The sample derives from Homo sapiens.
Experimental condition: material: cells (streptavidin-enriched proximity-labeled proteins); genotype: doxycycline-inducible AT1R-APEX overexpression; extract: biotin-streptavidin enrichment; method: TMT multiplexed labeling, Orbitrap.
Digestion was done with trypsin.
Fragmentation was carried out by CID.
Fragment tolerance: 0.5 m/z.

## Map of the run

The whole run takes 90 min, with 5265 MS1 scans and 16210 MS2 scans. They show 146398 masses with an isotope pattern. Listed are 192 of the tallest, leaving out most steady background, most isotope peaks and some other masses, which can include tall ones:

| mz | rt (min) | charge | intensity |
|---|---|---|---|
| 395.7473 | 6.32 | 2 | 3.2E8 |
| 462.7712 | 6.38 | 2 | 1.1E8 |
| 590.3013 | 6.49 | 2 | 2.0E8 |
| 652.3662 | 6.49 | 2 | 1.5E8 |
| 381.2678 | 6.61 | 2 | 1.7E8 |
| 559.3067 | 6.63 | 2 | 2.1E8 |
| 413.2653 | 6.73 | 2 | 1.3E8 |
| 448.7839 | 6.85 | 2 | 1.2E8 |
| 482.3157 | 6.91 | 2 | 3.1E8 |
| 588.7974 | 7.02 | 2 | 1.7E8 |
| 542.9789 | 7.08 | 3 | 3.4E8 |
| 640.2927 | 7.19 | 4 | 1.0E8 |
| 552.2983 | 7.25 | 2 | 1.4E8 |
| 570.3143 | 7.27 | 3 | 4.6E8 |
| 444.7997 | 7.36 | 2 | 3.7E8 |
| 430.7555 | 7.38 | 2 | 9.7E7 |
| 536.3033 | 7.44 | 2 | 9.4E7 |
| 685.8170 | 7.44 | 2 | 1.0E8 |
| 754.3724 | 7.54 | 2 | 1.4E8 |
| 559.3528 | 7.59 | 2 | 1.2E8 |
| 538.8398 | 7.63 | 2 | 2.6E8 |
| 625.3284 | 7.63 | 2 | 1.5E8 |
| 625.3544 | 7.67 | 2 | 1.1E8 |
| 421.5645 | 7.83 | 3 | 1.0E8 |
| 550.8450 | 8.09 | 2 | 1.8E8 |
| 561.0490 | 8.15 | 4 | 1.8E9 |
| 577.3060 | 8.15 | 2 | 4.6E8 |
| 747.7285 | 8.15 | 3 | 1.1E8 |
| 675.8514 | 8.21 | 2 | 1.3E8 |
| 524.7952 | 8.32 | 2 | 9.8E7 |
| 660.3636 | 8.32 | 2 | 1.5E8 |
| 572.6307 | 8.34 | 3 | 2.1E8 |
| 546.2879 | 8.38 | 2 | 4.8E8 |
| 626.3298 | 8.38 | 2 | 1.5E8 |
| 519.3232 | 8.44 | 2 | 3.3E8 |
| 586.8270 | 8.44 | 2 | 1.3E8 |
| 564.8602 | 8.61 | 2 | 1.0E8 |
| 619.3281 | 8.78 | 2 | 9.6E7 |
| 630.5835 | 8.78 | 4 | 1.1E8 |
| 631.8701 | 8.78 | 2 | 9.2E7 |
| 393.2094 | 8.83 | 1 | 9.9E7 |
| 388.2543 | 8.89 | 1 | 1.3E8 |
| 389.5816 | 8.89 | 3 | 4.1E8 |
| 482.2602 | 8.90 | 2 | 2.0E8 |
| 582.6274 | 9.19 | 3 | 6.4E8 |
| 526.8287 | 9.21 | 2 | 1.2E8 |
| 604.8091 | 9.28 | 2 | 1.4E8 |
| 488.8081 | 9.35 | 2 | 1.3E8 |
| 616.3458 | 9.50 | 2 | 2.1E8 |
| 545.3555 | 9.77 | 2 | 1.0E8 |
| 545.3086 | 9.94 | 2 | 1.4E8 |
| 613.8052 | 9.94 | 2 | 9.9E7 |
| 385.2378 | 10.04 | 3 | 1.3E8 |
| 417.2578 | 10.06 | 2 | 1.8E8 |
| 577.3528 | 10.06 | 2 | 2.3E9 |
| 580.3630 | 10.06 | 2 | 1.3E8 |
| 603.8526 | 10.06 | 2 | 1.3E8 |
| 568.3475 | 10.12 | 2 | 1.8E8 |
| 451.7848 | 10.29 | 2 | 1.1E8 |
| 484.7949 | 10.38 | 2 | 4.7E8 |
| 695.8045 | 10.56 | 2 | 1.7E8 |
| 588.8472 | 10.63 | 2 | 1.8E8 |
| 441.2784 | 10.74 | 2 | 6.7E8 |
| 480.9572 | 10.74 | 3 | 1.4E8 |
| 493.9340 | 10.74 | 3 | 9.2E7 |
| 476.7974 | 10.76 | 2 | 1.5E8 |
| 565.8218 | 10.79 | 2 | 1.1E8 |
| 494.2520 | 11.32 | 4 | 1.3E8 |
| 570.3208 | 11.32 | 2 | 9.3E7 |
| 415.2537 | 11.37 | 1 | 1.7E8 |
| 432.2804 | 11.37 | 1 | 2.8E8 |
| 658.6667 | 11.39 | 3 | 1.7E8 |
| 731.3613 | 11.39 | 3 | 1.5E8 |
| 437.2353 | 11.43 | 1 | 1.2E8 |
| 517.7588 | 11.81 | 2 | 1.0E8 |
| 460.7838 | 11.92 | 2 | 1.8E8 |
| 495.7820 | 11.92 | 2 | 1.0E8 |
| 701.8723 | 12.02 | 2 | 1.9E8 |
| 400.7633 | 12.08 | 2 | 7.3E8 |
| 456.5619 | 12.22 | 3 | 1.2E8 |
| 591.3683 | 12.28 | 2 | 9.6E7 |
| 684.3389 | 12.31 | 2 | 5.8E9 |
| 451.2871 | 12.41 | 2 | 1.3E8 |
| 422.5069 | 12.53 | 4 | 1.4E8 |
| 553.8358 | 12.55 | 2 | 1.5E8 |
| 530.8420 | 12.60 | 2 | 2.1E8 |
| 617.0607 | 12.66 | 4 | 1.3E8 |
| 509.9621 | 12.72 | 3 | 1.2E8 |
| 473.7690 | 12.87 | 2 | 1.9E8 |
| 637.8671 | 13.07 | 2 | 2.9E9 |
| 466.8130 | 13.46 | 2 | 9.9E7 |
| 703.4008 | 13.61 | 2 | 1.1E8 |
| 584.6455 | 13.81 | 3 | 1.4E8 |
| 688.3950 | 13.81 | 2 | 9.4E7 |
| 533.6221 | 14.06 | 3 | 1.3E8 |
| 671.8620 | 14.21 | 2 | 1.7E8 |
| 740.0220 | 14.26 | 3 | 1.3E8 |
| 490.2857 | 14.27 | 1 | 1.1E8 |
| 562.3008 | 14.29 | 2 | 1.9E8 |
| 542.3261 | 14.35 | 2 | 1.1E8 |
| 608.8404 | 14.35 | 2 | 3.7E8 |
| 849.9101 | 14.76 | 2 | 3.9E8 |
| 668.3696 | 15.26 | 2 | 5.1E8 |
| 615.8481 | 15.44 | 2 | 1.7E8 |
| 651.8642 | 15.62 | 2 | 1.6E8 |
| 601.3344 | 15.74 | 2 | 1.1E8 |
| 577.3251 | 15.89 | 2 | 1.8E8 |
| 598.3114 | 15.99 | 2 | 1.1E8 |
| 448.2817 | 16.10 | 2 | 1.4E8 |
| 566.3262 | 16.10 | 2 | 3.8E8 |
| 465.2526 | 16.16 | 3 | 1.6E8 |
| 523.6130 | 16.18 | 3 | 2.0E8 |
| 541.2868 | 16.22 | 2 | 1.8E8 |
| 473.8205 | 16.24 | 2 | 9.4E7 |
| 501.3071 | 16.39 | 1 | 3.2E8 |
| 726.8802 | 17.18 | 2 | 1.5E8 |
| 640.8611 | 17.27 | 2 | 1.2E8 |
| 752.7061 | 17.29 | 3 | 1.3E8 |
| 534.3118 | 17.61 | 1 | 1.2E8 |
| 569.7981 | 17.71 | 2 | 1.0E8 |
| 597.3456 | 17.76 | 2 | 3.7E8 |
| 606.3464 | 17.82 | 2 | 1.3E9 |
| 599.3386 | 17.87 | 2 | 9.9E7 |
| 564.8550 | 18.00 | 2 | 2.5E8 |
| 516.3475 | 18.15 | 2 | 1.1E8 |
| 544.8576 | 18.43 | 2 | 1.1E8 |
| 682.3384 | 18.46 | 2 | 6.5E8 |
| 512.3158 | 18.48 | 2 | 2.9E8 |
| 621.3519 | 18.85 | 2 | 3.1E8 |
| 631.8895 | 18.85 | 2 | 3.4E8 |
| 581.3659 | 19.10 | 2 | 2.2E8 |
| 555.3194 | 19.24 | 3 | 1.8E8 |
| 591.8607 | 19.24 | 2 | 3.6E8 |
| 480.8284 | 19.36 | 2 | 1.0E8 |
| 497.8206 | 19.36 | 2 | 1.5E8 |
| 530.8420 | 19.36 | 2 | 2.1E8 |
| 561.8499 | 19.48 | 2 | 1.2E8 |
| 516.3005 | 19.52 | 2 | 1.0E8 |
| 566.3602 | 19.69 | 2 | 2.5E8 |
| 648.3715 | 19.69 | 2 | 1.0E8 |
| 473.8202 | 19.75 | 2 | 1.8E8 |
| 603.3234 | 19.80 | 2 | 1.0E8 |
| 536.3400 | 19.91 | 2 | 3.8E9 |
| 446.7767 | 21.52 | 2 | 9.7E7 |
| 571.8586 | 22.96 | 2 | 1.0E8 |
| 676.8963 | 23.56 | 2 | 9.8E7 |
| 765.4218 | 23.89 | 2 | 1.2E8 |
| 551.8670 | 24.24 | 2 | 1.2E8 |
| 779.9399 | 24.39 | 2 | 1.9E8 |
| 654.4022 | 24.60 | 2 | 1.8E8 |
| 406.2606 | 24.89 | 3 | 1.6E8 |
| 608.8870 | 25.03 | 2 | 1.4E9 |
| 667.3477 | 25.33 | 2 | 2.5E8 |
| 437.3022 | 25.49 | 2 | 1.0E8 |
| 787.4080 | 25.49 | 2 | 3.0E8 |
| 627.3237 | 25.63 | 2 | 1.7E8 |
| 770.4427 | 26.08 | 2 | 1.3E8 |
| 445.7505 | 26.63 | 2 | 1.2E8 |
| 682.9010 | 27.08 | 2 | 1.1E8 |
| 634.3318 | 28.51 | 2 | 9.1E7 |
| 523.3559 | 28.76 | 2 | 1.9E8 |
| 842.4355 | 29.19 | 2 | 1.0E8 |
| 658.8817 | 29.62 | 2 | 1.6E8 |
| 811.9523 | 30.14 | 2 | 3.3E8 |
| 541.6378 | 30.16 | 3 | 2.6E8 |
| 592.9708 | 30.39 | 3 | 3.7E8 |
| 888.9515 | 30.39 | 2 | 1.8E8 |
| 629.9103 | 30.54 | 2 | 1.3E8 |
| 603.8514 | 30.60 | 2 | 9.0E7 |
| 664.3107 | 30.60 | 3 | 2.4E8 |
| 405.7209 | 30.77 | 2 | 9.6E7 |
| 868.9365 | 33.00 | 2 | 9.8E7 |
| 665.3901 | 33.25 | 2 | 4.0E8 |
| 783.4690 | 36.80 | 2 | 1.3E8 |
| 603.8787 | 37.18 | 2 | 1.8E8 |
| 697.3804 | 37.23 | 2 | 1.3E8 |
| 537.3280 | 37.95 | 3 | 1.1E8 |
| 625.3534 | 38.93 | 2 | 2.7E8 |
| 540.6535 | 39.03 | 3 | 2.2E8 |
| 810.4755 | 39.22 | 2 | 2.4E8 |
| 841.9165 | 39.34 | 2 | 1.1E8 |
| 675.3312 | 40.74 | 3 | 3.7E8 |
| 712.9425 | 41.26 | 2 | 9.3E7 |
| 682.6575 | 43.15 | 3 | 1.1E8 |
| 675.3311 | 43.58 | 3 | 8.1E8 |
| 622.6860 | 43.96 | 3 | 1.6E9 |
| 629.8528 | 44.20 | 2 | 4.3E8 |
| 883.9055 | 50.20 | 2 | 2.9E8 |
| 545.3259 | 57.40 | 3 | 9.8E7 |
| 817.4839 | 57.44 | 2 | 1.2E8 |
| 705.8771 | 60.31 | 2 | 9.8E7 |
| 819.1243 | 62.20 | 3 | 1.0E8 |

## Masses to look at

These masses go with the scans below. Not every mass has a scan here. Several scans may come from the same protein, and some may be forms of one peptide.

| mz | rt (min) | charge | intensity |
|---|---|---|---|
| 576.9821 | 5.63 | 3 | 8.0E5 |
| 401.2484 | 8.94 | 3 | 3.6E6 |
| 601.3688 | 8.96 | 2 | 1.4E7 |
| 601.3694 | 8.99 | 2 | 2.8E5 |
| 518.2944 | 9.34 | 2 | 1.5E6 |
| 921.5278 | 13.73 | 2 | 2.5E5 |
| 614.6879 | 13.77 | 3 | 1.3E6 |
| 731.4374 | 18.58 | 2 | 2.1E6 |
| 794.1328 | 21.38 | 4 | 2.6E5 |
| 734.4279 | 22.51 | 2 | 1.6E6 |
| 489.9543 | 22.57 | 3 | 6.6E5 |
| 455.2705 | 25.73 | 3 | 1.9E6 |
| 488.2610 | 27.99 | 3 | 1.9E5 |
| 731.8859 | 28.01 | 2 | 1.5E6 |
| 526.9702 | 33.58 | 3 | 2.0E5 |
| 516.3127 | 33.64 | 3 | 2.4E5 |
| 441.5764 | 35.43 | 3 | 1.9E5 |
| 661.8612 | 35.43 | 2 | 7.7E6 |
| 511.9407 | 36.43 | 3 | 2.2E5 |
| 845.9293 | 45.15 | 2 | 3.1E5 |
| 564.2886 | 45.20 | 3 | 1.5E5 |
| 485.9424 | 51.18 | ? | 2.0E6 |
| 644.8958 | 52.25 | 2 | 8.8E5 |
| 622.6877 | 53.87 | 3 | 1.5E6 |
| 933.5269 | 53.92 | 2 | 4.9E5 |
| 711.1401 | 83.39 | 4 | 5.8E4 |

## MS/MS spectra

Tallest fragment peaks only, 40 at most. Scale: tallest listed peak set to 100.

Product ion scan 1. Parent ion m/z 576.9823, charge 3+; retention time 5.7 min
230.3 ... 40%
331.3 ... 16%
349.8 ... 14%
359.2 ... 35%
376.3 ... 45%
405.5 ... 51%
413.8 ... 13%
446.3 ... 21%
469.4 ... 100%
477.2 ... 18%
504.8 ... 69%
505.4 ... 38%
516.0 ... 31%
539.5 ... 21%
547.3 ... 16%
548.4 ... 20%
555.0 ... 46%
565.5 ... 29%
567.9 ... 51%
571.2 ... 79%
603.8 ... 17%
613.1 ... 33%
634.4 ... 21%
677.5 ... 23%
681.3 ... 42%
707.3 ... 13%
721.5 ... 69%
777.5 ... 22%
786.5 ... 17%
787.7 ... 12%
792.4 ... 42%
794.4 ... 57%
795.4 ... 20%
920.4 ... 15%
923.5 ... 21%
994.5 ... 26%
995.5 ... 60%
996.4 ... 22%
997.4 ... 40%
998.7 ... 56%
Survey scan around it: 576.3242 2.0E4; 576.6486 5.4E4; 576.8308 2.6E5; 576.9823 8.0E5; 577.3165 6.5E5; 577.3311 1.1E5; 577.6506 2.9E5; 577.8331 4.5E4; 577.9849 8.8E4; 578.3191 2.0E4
Best hit: [+229.1629]-VQSHQQASEEK[+229.1629]
How sure: very high
Source protein: Mitotic checkpoint serine/threonine-protein kinase BUB1 beta (BUB1B, O60566)
Annotation: y1 = 376.3; b5(2+) = 405.5; b6(2+) = 469.4; b7(2+) = 504.8; y2 = 505.4; b8-18(2+) = 539.5; b8(2+) = 548.4; precursor-18(3+) = 571.2; b9-18(2+) = 603.8; b9(2+) = 613.1; y3 = 634.4; b10(2+) = 677.5; b4 = 681.3; y4 = 721.5; y5 = 792.4; y6 or b6-17 = 920.4

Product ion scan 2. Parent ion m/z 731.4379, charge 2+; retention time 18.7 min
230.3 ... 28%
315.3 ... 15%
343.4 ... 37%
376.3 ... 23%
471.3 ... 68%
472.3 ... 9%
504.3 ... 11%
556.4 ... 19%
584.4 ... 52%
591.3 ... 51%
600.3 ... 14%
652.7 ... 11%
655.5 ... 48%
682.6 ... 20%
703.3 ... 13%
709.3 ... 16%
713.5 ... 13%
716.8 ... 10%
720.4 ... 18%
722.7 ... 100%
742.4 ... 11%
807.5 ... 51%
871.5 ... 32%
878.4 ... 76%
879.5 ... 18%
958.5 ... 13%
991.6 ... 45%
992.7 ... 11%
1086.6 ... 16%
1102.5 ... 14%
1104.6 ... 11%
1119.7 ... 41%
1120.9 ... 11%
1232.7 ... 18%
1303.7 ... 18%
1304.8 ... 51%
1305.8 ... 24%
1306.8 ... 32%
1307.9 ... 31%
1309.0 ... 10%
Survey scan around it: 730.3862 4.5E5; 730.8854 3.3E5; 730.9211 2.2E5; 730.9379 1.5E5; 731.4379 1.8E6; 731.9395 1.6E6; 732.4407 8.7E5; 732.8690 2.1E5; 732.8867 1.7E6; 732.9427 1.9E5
Best hit: [+229.1629]-LQIASESQK[+229.1629]
How sure: very high
Source protein: Mitotic checkpoint serine/threonine-protein kinase BUB1 beta (BUB1B, O60566)
Annotation: a1 = 315.3; b1 = 343.4; y1 = 376.3; b2 = 471.3; b2 13C = 472.3; y2 = 504.3; a3 = 556.4; b3 = 584.4; y3 = 591.3; b4 = 655.5; y4 = 720.4; precursor-18(2+) = 722.7; b5 = 742.4; y5 = 807.5; b6 = 871.5; y6 = 878.4; y6 13C = 879.5; b7 = 958.5; y7 = 991.6; y7 13C = 992.7; b8 = 1086.6; y8-17 = 1102.5; y8 = 1119.7; y8 13C = 1120.9

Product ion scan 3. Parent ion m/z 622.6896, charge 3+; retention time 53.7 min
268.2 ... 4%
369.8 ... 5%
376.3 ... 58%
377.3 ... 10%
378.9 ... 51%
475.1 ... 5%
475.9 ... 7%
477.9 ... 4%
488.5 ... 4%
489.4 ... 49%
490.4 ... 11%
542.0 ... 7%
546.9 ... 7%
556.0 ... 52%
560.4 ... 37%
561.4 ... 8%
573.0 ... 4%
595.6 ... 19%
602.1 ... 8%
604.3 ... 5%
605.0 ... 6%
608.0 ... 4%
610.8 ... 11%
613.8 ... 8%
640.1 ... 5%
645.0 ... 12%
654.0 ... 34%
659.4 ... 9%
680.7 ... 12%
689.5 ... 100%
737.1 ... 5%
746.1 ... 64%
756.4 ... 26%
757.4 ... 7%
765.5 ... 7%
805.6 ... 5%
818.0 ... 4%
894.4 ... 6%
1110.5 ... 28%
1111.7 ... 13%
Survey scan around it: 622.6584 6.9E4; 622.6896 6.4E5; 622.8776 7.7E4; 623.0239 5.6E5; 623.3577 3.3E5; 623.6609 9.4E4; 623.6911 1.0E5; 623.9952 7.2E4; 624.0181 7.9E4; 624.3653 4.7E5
Best hit: [+229.1629]-VYC[+57.0215]LEDTPVALK[+229.1629]
How sure: very high
Source protein: Netrin receptor UNC5B (UNC5B, Q8IZJ1)
Annotation: y1 = 376.3; y1 13C = 377.3; y5(2+) = 378.9; y7-18(2+) = 477.9; y2 = 489.4; y2 13C = 490.4; b7-18(2+) = 546.9; b7(2+) = 556.0; y3 = 560.4; y3 13C = 561.4; b8-18(2+) = 595.6; b8(2+) = 604.3; y9(2+) = 608.0; b9-18(2+) = 645.0; b9(2+) = 654.0; y4 = 659.4; b10(2+) = 689.5; b11-18(2+) = 737.1; b11(2+) = 746.1; y5 = 756.4; y5 13C = 757.4; b4 = 765.5; b5 = 894.4; b7 = 1110.5

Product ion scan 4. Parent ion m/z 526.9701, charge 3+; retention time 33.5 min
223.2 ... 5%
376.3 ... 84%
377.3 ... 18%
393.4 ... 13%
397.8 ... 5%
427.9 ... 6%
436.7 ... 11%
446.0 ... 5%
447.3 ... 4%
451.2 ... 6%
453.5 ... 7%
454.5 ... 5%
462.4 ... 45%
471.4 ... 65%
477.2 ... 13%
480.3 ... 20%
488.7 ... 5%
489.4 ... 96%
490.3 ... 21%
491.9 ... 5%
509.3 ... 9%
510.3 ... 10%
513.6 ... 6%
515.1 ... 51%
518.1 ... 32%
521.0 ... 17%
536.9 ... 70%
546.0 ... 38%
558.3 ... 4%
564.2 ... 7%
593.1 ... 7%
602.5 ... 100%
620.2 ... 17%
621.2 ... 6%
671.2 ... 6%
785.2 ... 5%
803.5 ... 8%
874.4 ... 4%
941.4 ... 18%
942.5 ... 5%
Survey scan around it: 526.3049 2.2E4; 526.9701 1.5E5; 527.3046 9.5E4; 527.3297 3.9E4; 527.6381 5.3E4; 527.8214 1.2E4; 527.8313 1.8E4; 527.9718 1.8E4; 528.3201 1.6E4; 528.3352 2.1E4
Best hit: [+229.1629]-AADALNSSMLK[+229.1629]
How sure: very high
Source protein: Rho guanine nucleotide exchange factor TIAM1 (TIAM1, Q13009)
Annotation: y1 = 376.3; y1 13C = 377.3; b6(2+) = 393.4; y5(2+) = 397.8; b7-18(2+) = 427.9; b7(2+) = 436.7; b8-18(2+) or y2-18 = 471.4; b8(2+) = 480.3; y2 = 489.4; y2 13C = 490.3; precursor-18(3+) = 521.0; b9-18(2+) = 536.9; b9(2+) = 546.0; b4 = 558.3; b10(2+) = 602.5; y3 = 620.2; y3 13C = 621.2; b5 = 671.2; b6 = 785.2; b8-18 = 941.4; b8-18 13C = 942.5

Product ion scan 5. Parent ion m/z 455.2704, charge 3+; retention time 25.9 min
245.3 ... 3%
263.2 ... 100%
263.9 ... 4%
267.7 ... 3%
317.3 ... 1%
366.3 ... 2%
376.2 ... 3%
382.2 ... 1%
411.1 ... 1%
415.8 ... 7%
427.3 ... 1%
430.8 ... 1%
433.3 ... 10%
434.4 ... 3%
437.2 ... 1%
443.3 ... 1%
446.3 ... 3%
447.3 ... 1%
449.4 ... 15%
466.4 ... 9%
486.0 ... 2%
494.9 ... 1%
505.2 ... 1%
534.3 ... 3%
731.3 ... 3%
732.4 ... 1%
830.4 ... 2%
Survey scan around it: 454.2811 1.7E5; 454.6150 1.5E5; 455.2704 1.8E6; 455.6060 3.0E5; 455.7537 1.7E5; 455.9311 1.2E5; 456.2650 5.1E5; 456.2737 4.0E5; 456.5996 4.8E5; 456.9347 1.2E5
Best hit: [+229.1629]-QLMEVTGK[+229.1629]
How sure: very high
Source protein: Ubiquitin-associated protein 2 (UBAP2, Q5T6F2)
Annotation: y3(2+) = 267.7; y1 = 376.2; b5(2+) = 415.8; y2 = 433.3; y2 13C = 434.4; precursor-18(3+) = 449.4; b6(2+) = 466.4; y3 = 534.3; b4 = 731.3; b4 13C = 732.4; b5 = 830.4

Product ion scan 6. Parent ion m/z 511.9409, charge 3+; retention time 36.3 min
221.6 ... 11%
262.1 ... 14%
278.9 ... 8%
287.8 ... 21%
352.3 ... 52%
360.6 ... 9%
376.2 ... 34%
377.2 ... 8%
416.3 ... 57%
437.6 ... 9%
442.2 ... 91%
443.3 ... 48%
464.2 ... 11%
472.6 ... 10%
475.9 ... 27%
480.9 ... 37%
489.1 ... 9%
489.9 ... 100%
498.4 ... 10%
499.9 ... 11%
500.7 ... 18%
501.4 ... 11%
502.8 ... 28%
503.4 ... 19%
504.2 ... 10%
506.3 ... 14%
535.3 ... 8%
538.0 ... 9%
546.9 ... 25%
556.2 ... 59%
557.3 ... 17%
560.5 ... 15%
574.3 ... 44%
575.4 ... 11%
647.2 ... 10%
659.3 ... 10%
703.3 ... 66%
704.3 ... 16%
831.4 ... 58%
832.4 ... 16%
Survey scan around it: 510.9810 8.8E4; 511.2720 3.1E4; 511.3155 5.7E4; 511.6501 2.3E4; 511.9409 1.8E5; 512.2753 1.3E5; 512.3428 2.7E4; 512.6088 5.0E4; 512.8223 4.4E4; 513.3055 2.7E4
Best hit: [+229.1629]-NVMEQFNPGLR
How sure: very high
Source protein: BAR/IMD domain-containing adapter protein 2-like 1 (BAIAP2L1, Q9UHR4)
Annotation: y4(2+) = 221.6; y5(2+) = 278.9; y6(2+) = 352.3; y7(2+) or b5(2+) = 416.3; y4 = 442.2; y8(2+) = 480.9; b6(2+) = 489.9; precursor-18(3+) = 506.3; y5 = 556.2; y5 13C = 557.3; b3 = 574.3; b3 13C = 575.4; y6 or b4 = 703.3; y7 or b5 = 831.4

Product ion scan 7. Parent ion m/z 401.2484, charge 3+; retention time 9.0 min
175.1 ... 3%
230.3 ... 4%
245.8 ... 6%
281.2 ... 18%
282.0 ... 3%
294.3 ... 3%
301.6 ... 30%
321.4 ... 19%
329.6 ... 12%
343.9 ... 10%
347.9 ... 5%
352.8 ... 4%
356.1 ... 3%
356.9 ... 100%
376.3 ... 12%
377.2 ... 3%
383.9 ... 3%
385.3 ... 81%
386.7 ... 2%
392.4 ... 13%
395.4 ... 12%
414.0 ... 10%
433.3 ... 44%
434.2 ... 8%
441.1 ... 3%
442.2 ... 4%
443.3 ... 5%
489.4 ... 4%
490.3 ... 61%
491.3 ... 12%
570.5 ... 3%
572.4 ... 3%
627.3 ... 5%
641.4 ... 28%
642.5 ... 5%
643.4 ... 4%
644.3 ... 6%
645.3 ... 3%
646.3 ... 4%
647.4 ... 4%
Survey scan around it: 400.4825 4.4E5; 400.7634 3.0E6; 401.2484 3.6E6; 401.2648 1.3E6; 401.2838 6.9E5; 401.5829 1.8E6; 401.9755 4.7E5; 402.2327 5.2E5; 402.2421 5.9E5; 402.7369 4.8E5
Best hit: [+229.1629]-VPSGAAGGK[+229.1629]
How sure: very high
Source protein: Protein scribble homolog (SCRIB, Q14160)
Annotation: y4(2+) = 281.2; b5(2+) = 321.4; b6(2+) = 356.9; y1 = 376.3; y1 13C = 377.2; b7(2+) = 385.3; precursor-18(3+) = 395.4; b8(2+) = 414.0; y2 = 433.3; y2 13C = 434.2; y3 = 490.3; y3 13C = 491.3; b4 = 570.5; b5 = 641.4; b5 13C = 642.5

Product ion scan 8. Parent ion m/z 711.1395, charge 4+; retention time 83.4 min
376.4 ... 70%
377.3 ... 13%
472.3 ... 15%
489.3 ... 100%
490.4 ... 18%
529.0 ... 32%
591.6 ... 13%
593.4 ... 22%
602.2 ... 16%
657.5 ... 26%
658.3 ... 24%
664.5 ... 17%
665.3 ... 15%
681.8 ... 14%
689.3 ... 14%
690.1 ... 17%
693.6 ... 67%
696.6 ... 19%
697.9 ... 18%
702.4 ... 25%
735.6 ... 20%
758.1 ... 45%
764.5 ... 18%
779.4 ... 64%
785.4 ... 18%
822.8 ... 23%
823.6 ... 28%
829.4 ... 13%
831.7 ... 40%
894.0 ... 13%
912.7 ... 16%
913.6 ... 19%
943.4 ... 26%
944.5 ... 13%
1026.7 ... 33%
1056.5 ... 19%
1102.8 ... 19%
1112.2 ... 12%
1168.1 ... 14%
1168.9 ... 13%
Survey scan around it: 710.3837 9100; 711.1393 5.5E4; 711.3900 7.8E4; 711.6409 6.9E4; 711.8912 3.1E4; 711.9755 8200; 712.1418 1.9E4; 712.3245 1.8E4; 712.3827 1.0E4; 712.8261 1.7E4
Best hit: [+229.1629]-DLAEEGVLEEAEFYNITSLIK[+229.1629]
How sure: high
Source protein: BTB/POZ domain-containing protein KCTD5 (KCTD5, Q9NXV2)
Annotation: y1 = 376.4; y1 13C = 377.3; y2-17 or b7(2+) = 472.3; y2 = 489.3; y2 13C = 490.4; b9(2+) = 593.4; b4 = 658.3; y9(2+) = 664.5; y4 = 689.3; b11(2+) = 693.6; b12(2+) = 758.1; y11(2+) = 764.5; y12(2+) = 829.4; b13(2+) = 831.7; b14(2+) = 912.7; b7 = 943.4; b7 13C = 944.5; b16(2+) = 1026.7; b8 = 1056.5; b19-18(2+) = 1168.1

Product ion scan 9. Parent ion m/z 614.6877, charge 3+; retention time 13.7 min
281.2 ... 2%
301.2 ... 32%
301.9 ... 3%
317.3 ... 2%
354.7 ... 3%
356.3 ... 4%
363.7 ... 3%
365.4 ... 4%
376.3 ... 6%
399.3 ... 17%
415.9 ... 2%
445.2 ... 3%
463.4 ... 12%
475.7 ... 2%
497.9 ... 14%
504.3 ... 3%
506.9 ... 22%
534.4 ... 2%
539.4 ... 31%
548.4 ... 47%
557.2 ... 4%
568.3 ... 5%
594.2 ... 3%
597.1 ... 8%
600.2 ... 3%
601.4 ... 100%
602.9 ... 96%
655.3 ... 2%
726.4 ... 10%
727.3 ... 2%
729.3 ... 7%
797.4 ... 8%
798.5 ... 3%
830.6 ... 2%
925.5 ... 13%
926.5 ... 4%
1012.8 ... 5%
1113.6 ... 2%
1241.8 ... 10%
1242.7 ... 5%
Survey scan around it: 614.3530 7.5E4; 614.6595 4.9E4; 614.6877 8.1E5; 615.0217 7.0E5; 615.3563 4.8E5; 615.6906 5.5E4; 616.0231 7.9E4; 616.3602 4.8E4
Best hit: [+229.1629]-PQISAAQSTQPQK[+229.1629]
How sure: very high
Source protein: Ubiquitin-associated protein 2 (UBAP2, Q5T6F2)
Annotation: y3(2+) = 301.2; y4(2+) = 365.4; y1 = 376.3; b6(2+) = 399.3; y5(2+) = 415.9; b7(2+) = 463.4; b8-18(2+) = 497.9; y2 = 504.3; b8(2+) = 506.9; b9-18(2+) = 548.4; b9(2+) = 557.2; b3 = 568.3; y9(2+) = 594.2; y3 = 601.4; b4 = 655.3; b5 = 726.4; b5 13C = 727.3; y4 = 729.3; b6 = 797.4; b6 13C = 798.5; b7 = 925.5; b7 13C = 926.5; b9 = 1113.6; b10 = 1241.8; b10 13C = 1242.7

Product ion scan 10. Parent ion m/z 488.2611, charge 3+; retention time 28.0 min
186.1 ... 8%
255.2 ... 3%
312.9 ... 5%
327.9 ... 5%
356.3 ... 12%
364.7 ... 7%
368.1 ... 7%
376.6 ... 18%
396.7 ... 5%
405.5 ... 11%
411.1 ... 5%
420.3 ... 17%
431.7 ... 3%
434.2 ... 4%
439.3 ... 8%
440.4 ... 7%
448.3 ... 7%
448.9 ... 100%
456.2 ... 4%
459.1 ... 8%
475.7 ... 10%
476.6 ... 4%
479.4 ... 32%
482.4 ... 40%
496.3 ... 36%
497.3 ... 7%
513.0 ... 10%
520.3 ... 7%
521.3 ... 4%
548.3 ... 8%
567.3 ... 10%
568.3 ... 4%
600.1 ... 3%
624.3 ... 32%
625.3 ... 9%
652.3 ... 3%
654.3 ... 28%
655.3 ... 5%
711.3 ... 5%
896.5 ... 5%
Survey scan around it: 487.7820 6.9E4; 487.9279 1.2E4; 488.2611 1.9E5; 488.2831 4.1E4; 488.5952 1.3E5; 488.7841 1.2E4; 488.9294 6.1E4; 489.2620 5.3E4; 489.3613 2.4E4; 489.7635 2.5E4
Best hit: [+229.1629]-GFGYGQGAGALVH
How sure: very high
Source protein: Cysteine and glycine-rich protein 2 (CSRP2, Q16527)
Annotation: y2 = 255.2; y7(2+) = 312.9; b5(2+) = 356.3; y8(2+) = 376.6; y9(2+) = 405.5; b6(2+) = 420.3; b2 = 434.2; y4 = 439.3; b7(2+) = 448.9; b8-18(2+) or b8-17(2+) = 475.7; precursor-18(3+) = 482.4; y5 = 496.3; y5 13C = 497.3; b9(2+) = 513.0; b10(2+) = 548.3; y6 = 567.3; y6 13C = 568.3; y7 = 624.3; y7 13C = 625.3; b4 = 654.3; b4 13C = 655.3; b5 = 711.3; b7 = 896.5

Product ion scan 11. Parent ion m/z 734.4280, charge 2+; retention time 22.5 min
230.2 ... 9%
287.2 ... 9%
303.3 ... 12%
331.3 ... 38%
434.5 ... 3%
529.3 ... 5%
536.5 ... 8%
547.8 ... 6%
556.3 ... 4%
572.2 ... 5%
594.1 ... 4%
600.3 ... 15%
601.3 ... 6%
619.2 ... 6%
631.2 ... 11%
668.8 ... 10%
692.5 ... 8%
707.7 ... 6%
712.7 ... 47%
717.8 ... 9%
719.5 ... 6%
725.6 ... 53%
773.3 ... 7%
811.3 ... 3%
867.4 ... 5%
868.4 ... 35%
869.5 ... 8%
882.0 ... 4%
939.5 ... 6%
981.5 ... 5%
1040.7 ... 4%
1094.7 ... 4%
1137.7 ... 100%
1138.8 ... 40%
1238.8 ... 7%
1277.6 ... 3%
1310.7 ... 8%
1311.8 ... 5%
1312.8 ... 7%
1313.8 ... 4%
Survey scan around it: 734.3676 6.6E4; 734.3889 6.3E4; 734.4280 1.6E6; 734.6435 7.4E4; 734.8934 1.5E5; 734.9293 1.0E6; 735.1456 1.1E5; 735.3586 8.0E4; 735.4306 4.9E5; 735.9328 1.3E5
Best hit: [+229.1629]-TPTAPAVNLAGAR
How sure: very high
Source protein: Serine/arginine repetitive matrix protein 2 (SRRM2, Q9UQ35)
Annotation: y3 or a1 = 303.3; b1 = 331.3; b3 = 529.3; a4 = 572.2; b4 = 600.3; precursor-18(2+) = 725.6; b7 = 867.4; y9 = 868.4; y9 13C = 869.5; y10 = 939.5; b8 = 981.5; y11 = 1040.7; b9 = 1094.7; y12 = 1137.7; y12 13C = 1138.8

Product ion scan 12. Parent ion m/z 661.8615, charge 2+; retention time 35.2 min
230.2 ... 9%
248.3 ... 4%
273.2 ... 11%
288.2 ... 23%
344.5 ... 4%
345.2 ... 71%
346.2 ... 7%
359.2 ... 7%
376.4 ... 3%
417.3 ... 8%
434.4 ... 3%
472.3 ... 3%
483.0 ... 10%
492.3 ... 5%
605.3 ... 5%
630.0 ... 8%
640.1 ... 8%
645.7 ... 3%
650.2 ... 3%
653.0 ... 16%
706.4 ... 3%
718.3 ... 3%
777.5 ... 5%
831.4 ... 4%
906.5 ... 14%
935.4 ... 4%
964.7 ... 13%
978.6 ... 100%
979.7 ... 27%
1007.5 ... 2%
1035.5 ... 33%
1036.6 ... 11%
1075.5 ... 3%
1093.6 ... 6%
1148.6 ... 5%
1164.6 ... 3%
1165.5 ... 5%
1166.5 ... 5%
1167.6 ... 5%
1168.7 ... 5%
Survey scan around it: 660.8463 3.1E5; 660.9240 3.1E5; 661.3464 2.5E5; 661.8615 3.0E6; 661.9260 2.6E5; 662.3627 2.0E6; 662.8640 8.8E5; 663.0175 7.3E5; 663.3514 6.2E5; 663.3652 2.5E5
Best hit: [+229.1629]-ELSM[+15.9949]VTELR
How sure: very high
Source protein: Golgin subfamily B member 1 (GOLGB1, Q14789)
Annotation: y2 = 288.2; b1 = 359.2; y3 = 417.3; b2 = 472.3; y8(2+) = 483.0; precursor-18(2+) = 653.0; b4 = 706.4; a5 = 777.5; b6 = 906.5; y8 = 964.7; a7 = 1007.5; b7 = 1035.5; b7 13C = 1036.6; b8 = 1148.6

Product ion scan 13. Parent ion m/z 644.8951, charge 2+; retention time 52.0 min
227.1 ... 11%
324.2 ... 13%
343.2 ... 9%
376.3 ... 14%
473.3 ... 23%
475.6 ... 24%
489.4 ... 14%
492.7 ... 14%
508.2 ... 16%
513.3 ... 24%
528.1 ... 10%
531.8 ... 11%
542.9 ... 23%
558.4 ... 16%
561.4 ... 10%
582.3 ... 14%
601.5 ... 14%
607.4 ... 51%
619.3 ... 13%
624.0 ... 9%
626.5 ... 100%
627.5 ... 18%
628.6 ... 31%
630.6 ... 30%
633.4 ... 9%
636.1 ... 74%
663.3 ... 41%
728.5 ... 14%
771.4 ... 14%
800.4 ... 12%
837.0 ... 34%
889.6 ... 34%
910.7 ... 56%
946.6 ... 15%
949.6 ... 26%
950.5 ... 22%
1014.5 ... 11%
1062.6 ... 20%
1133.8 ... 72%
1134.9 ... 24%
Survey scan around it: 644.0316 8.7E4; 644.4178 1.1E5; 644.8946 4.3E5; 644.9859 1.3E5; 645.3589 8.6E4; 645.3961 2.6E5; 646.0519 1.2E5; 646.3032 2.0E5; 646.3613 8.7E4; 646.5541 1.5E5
Best hit: [+229.1629]-LAVLPPELAH
How sure: very high
Source protein: Protein scribble homolog (SCRIB, Q14160)
Annotation: y2 = 227.1; b1 = 343.2; b3 = 513.3; b4 = 626.5; b4 13C = 627.5; precursor-18(2+) = 636.1; y6 = 663.3; y9 = 946.6; b7 = 949.6; b8 = 1062.6; b9 = 1133.8; b9 13C = 1134.9

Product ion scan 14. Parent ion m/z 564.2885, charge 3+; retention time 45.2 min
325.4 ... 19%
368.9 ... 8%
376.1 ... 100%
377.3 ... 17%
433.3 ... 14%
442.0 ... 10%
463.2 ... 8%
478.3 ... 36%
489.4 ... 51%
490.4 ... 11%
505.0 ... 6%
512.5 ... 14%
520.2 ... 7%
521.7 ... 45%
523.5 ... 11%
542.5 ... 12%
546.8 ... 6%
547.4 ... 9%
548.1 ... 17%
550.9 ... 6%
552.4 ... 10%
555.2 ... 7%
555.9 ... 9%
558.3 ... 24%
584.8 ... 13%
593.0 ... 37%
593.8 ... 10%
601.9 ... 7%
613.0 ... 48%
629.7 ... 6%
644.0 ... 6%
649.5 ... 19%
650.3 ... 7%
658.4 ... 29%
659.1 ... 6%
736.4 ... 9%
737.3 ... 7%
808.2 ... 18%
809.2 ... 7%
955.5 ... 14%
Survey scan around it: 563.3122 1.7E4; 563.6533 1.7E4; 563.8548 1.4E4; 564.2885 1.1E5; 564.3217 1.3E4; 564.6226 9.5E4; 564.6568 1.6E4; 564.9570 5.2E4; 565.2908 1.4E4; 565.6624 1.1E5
Best hit: [+229.1629]-SDGFGDFSC[+57.0215]LK[+229.1629]
How sure: very high
Source protein: Transcriptional repressor NF-X1 (NFX1, Q12986)
Annotation: y3(2+) = 325.4; y4(2+) = 368.9; y1 = 376.1; y1 13C = 377.3; y5-18(2+) = 433.3; b7(2+) = 478.3; y2 = 489.4; y2 13C = 490.4; b8(2+) = 521.7; precursor-18(3+) = 558.3; b9-18(2+) or y8-18(2+) = 593.0; y3 = 649.5; y3 13C = 650.3; b10(2+) = 658.4; y4 = 736.4; b6 = 808.2; b6 13C = 809.2; b7 = 955.5

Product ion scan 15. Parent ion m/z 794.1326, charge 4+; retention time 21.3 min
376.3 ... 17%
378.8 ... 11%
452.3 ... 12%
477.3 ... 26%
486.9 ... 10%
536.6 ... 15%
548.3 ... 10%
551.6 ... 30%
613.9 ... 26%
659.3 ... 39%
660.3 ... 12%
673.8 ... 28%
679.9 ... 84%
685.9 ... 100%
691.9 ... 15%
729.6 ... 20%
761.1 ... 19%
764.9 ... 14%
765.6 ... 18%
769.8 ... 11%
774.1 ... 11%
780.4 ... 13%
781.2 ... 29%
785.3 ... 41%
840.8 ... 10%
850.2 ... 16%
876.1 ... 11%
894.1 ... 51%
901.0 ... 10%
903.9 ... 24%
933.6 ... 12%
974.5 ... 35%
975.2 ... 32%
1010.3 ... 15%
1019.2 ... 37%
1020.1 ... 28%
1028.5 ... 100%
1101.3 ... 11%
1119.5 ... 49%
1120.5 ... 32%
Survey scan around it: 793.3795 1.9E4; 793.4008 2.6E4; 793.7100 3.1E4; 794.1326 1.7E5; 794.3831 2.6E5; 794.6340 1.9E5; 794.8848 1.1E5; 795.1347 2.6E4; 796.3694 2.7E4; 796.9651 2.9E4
Best hit: [+229.1629]-GEGDAPFSEPGTTSTQRPSS[+79.9663]PETATK[+229.1629]
How sure: low
Runners-up: [+229.1629]-GEGDAPFSEPGTTSTQRPSSPET[+79.9663]ATK[+229.1629] (very low); [+229.1629]-GEGDAPFSEPGTTSTQRPS[+79.9663]SPETATK[+229.1629] (very low)
Too few site-determining ions to place the modification firmly.
Source protein: Serine/arginine repetitive matrix protein 2 (SRRM2, Q9UQ35)
Annotation, taking the likeliest candidate: y1 = 376.3; b6(2+) = 378.8; b7(2+) = 452.3; y2 = 477.3; y3 = 548.3; y9(2+) = 613.9; b5 = 659.3; b5 13C = 660.3; y17(3+) = 685.9; y10(2+) = 691.9; precursor-98(4+) = 769.8; y13(2+) = 850.2; b17(2+) = 974.5; b9 = 1119.5; b9 13C = 1120.5

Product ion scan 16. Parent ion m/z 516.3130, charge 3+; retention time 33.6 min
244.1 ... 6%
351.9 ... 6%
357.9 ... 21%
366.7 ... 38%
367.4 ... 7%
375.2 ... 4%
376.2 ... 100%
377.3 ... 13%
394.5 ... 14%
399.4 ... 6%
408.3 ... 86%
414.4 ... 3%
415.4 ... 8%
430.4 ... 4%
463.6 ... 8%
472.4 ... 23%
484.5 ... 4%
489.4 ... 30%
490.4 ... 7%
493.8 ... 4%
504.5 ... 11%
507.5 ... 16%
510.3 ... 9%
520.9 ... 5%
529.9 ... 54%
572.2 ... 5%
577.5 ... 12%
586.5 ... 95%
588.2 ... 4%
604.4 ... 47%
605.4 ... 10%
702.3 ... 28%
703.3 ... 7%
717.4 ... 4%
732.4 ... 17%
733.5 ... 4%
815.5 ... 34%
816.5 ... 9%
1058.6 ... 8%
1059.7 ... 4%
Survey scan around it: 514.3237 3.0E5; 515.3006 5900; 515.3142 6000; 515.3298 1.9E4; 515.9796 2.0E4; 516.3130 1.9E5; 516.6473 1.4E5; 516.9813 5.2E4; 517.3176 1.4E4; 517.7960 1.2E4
Best hit: [+229.1629]-SIGTGGIQDLK[+229.1629]
How sure: very high
Source protein: Exocyst complex component 5 (EXOC5, O00471)
Annotation: b3(2+) = 244.1; b6(2+) = 351.9; y4(2+) = 366.7; y1 = 376.2; y1 13C = 377.3; b7-18(2+) = 399.4; b7(2+) = 408.3; y5-18(2+) = 414.4; b2 = 430.4; b8(2+) or y2-17 = 472.4; y2 = 489.4; y2 13C = 490.4; precursor-18(3+) = 510.3; b9-18(2+) = 520.9; b9(2+) = 529.9; b10-18(2+) = 577.5; b10(2+) = 586.5; b4 = 588.2; y3 = 604.4; y3 13C = 605.4; b6 = 702.3; b6 13C = 703.3; y4 = 732.4; y4 13C = 733.5; b7 = 815.5; b7 13C = 816.5; b9 = 1058.6; b9 13C = 1059.7

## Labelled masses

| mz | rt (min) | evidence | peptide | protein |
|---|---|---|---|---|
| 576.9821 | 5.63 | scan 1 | [+229.1629]-VQSHQQASEEK[+229.1629] | BUB1B |
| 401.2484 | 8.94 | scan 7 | [+229.1629]-VPSGAAGGK[+229.1629] | SCRIB |
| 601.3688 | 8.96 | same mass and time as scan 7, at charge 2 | [+229.1629]-VPSGAAGGK[+229.1629] | SCRIB |
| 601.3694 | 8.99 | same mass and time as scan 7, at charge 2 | [+229.1629]-VPSGAAGGK[+229.1629] | SCRIB |
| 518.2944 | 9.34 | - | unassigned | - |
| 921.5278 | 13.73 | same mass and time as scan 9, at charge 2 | [+229.1629]-PQISAAQSTQPQK[+229.1629] | UBAP2 |
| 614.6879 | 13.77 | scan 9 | [+229.1629]-PQISAAQSTQPQK[+229.1629] | UBAP2 |
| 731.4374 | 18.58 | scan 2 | [+229.1629]-LQIASESQK[+229.1629] | BUB1B |
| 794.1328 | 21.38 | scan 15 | [+229.1629]-GEGDAPFSEPGTTSTQRPSS[+79.9663]PETATK[+229.1629] (site uncertain) | SRRM2 |
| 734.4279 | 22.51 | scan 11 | [+229.1629]-TPTAPAVNLAGAR | SRRM2 |
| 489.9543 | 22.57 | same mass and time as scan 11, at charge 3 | [+229.1629]-TPTAPAVNLAGAR | SRRM2 |
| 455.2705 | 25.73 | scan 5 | [+229.1629]-QLMEVTGK[+229.1629] | UBAP2 |
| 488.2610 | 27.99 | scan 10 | [+229.1629]-GFGYGQGAGALVH | CSRP2 |
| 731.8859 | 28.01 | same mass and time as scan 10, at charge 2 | [+229.1629]-GFGYGQGAGALVH | CSRP2 |
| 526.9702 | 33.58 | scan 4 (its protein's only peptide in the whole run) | [+229.1629]-AADALNSSMLK[+229.1629] | TIAM1 (rests on one peptide) |
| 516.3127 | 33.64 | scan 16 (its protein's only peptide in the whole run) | [+229.1629]-SIGTGGIQDLK[+229.1629] | EXOC5 (rests on one peptide) |
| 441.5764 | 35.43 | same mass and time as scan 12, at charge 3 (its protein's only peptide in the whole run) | [+229.1629]-ELSM[+15.9949]VTELR | GOLGB1 (rests on one peptide) |
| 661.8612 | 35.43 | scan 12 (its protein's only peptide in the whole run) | [+229.1629]-ELSM[+15.9949]VTELR | GOLGB1 (rests on one peptide) |
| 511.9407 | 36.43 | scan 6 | [+229.1629]-NVMEQFNPGLR | BAIAP2L1 |
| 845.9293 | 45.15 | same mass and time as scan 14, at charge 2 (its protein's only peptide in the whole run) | [+229.1629]-SDGFGDFSC[+57.0215]LK[+229.1629] | NFX1 (rests on one peptide) |
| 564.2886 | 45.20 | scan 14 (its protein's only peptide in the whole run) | [+229.1629]-SDGFGDFSC[+57.0215]LK[+229.1629] | NFX1 (rests on one peptide) |
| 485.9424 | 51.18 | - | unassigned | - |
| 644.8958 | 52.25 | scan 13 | [+229.1629]-LAVLPPELAH | SCRIB |
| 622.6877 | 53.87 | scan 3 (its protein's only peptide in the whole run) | [+229.1629]-VYC[+57.0215]LEDTPVALK[+229.1629] | UNC5B (rests on one peptide) |
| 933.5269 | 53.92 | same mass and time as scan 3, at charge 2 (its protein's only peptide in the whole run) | [+229.1629]-VYC[+57.0215]LEDTPVALK[+229.1629] | UNC5B (rests on one peptide) |
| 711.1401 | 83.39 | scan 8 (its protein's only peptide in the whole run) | [+229.1629]-DLAEEGVLEEAEFYNITSLIK[+229.1629] | KCTD5 (rests on one peptide) |

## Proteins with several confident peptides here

- Scans 1 and 2: 2 peptides of Mitotic checkpoint serine/threonine-protein kinase BUB1 beta (BUB1B, O60566). These scans cover residues 382-392 and 480-488 of its 1050 residues.
- Scans 5 and 9: 2 peptides of Ubiquitin-associated protein 2 (UBAP2, Q5T6F2). These scans cover residues 17-29 and 59-66 of its 1119 residues.
- Scans 7 and 13: 2 peptides of Protein scribble homolog (SCRIB, Q14160). These scans cover residues 347-356 and 1283-1291 of its 1655 residues.
- Scans 11 and 15: 2 peptides of Serine/arginine repetitive matrix protein 2 (SRRM2, Q9UQ35). These scans cover residues 304-329 and 2289-2301 of its 2752 residues.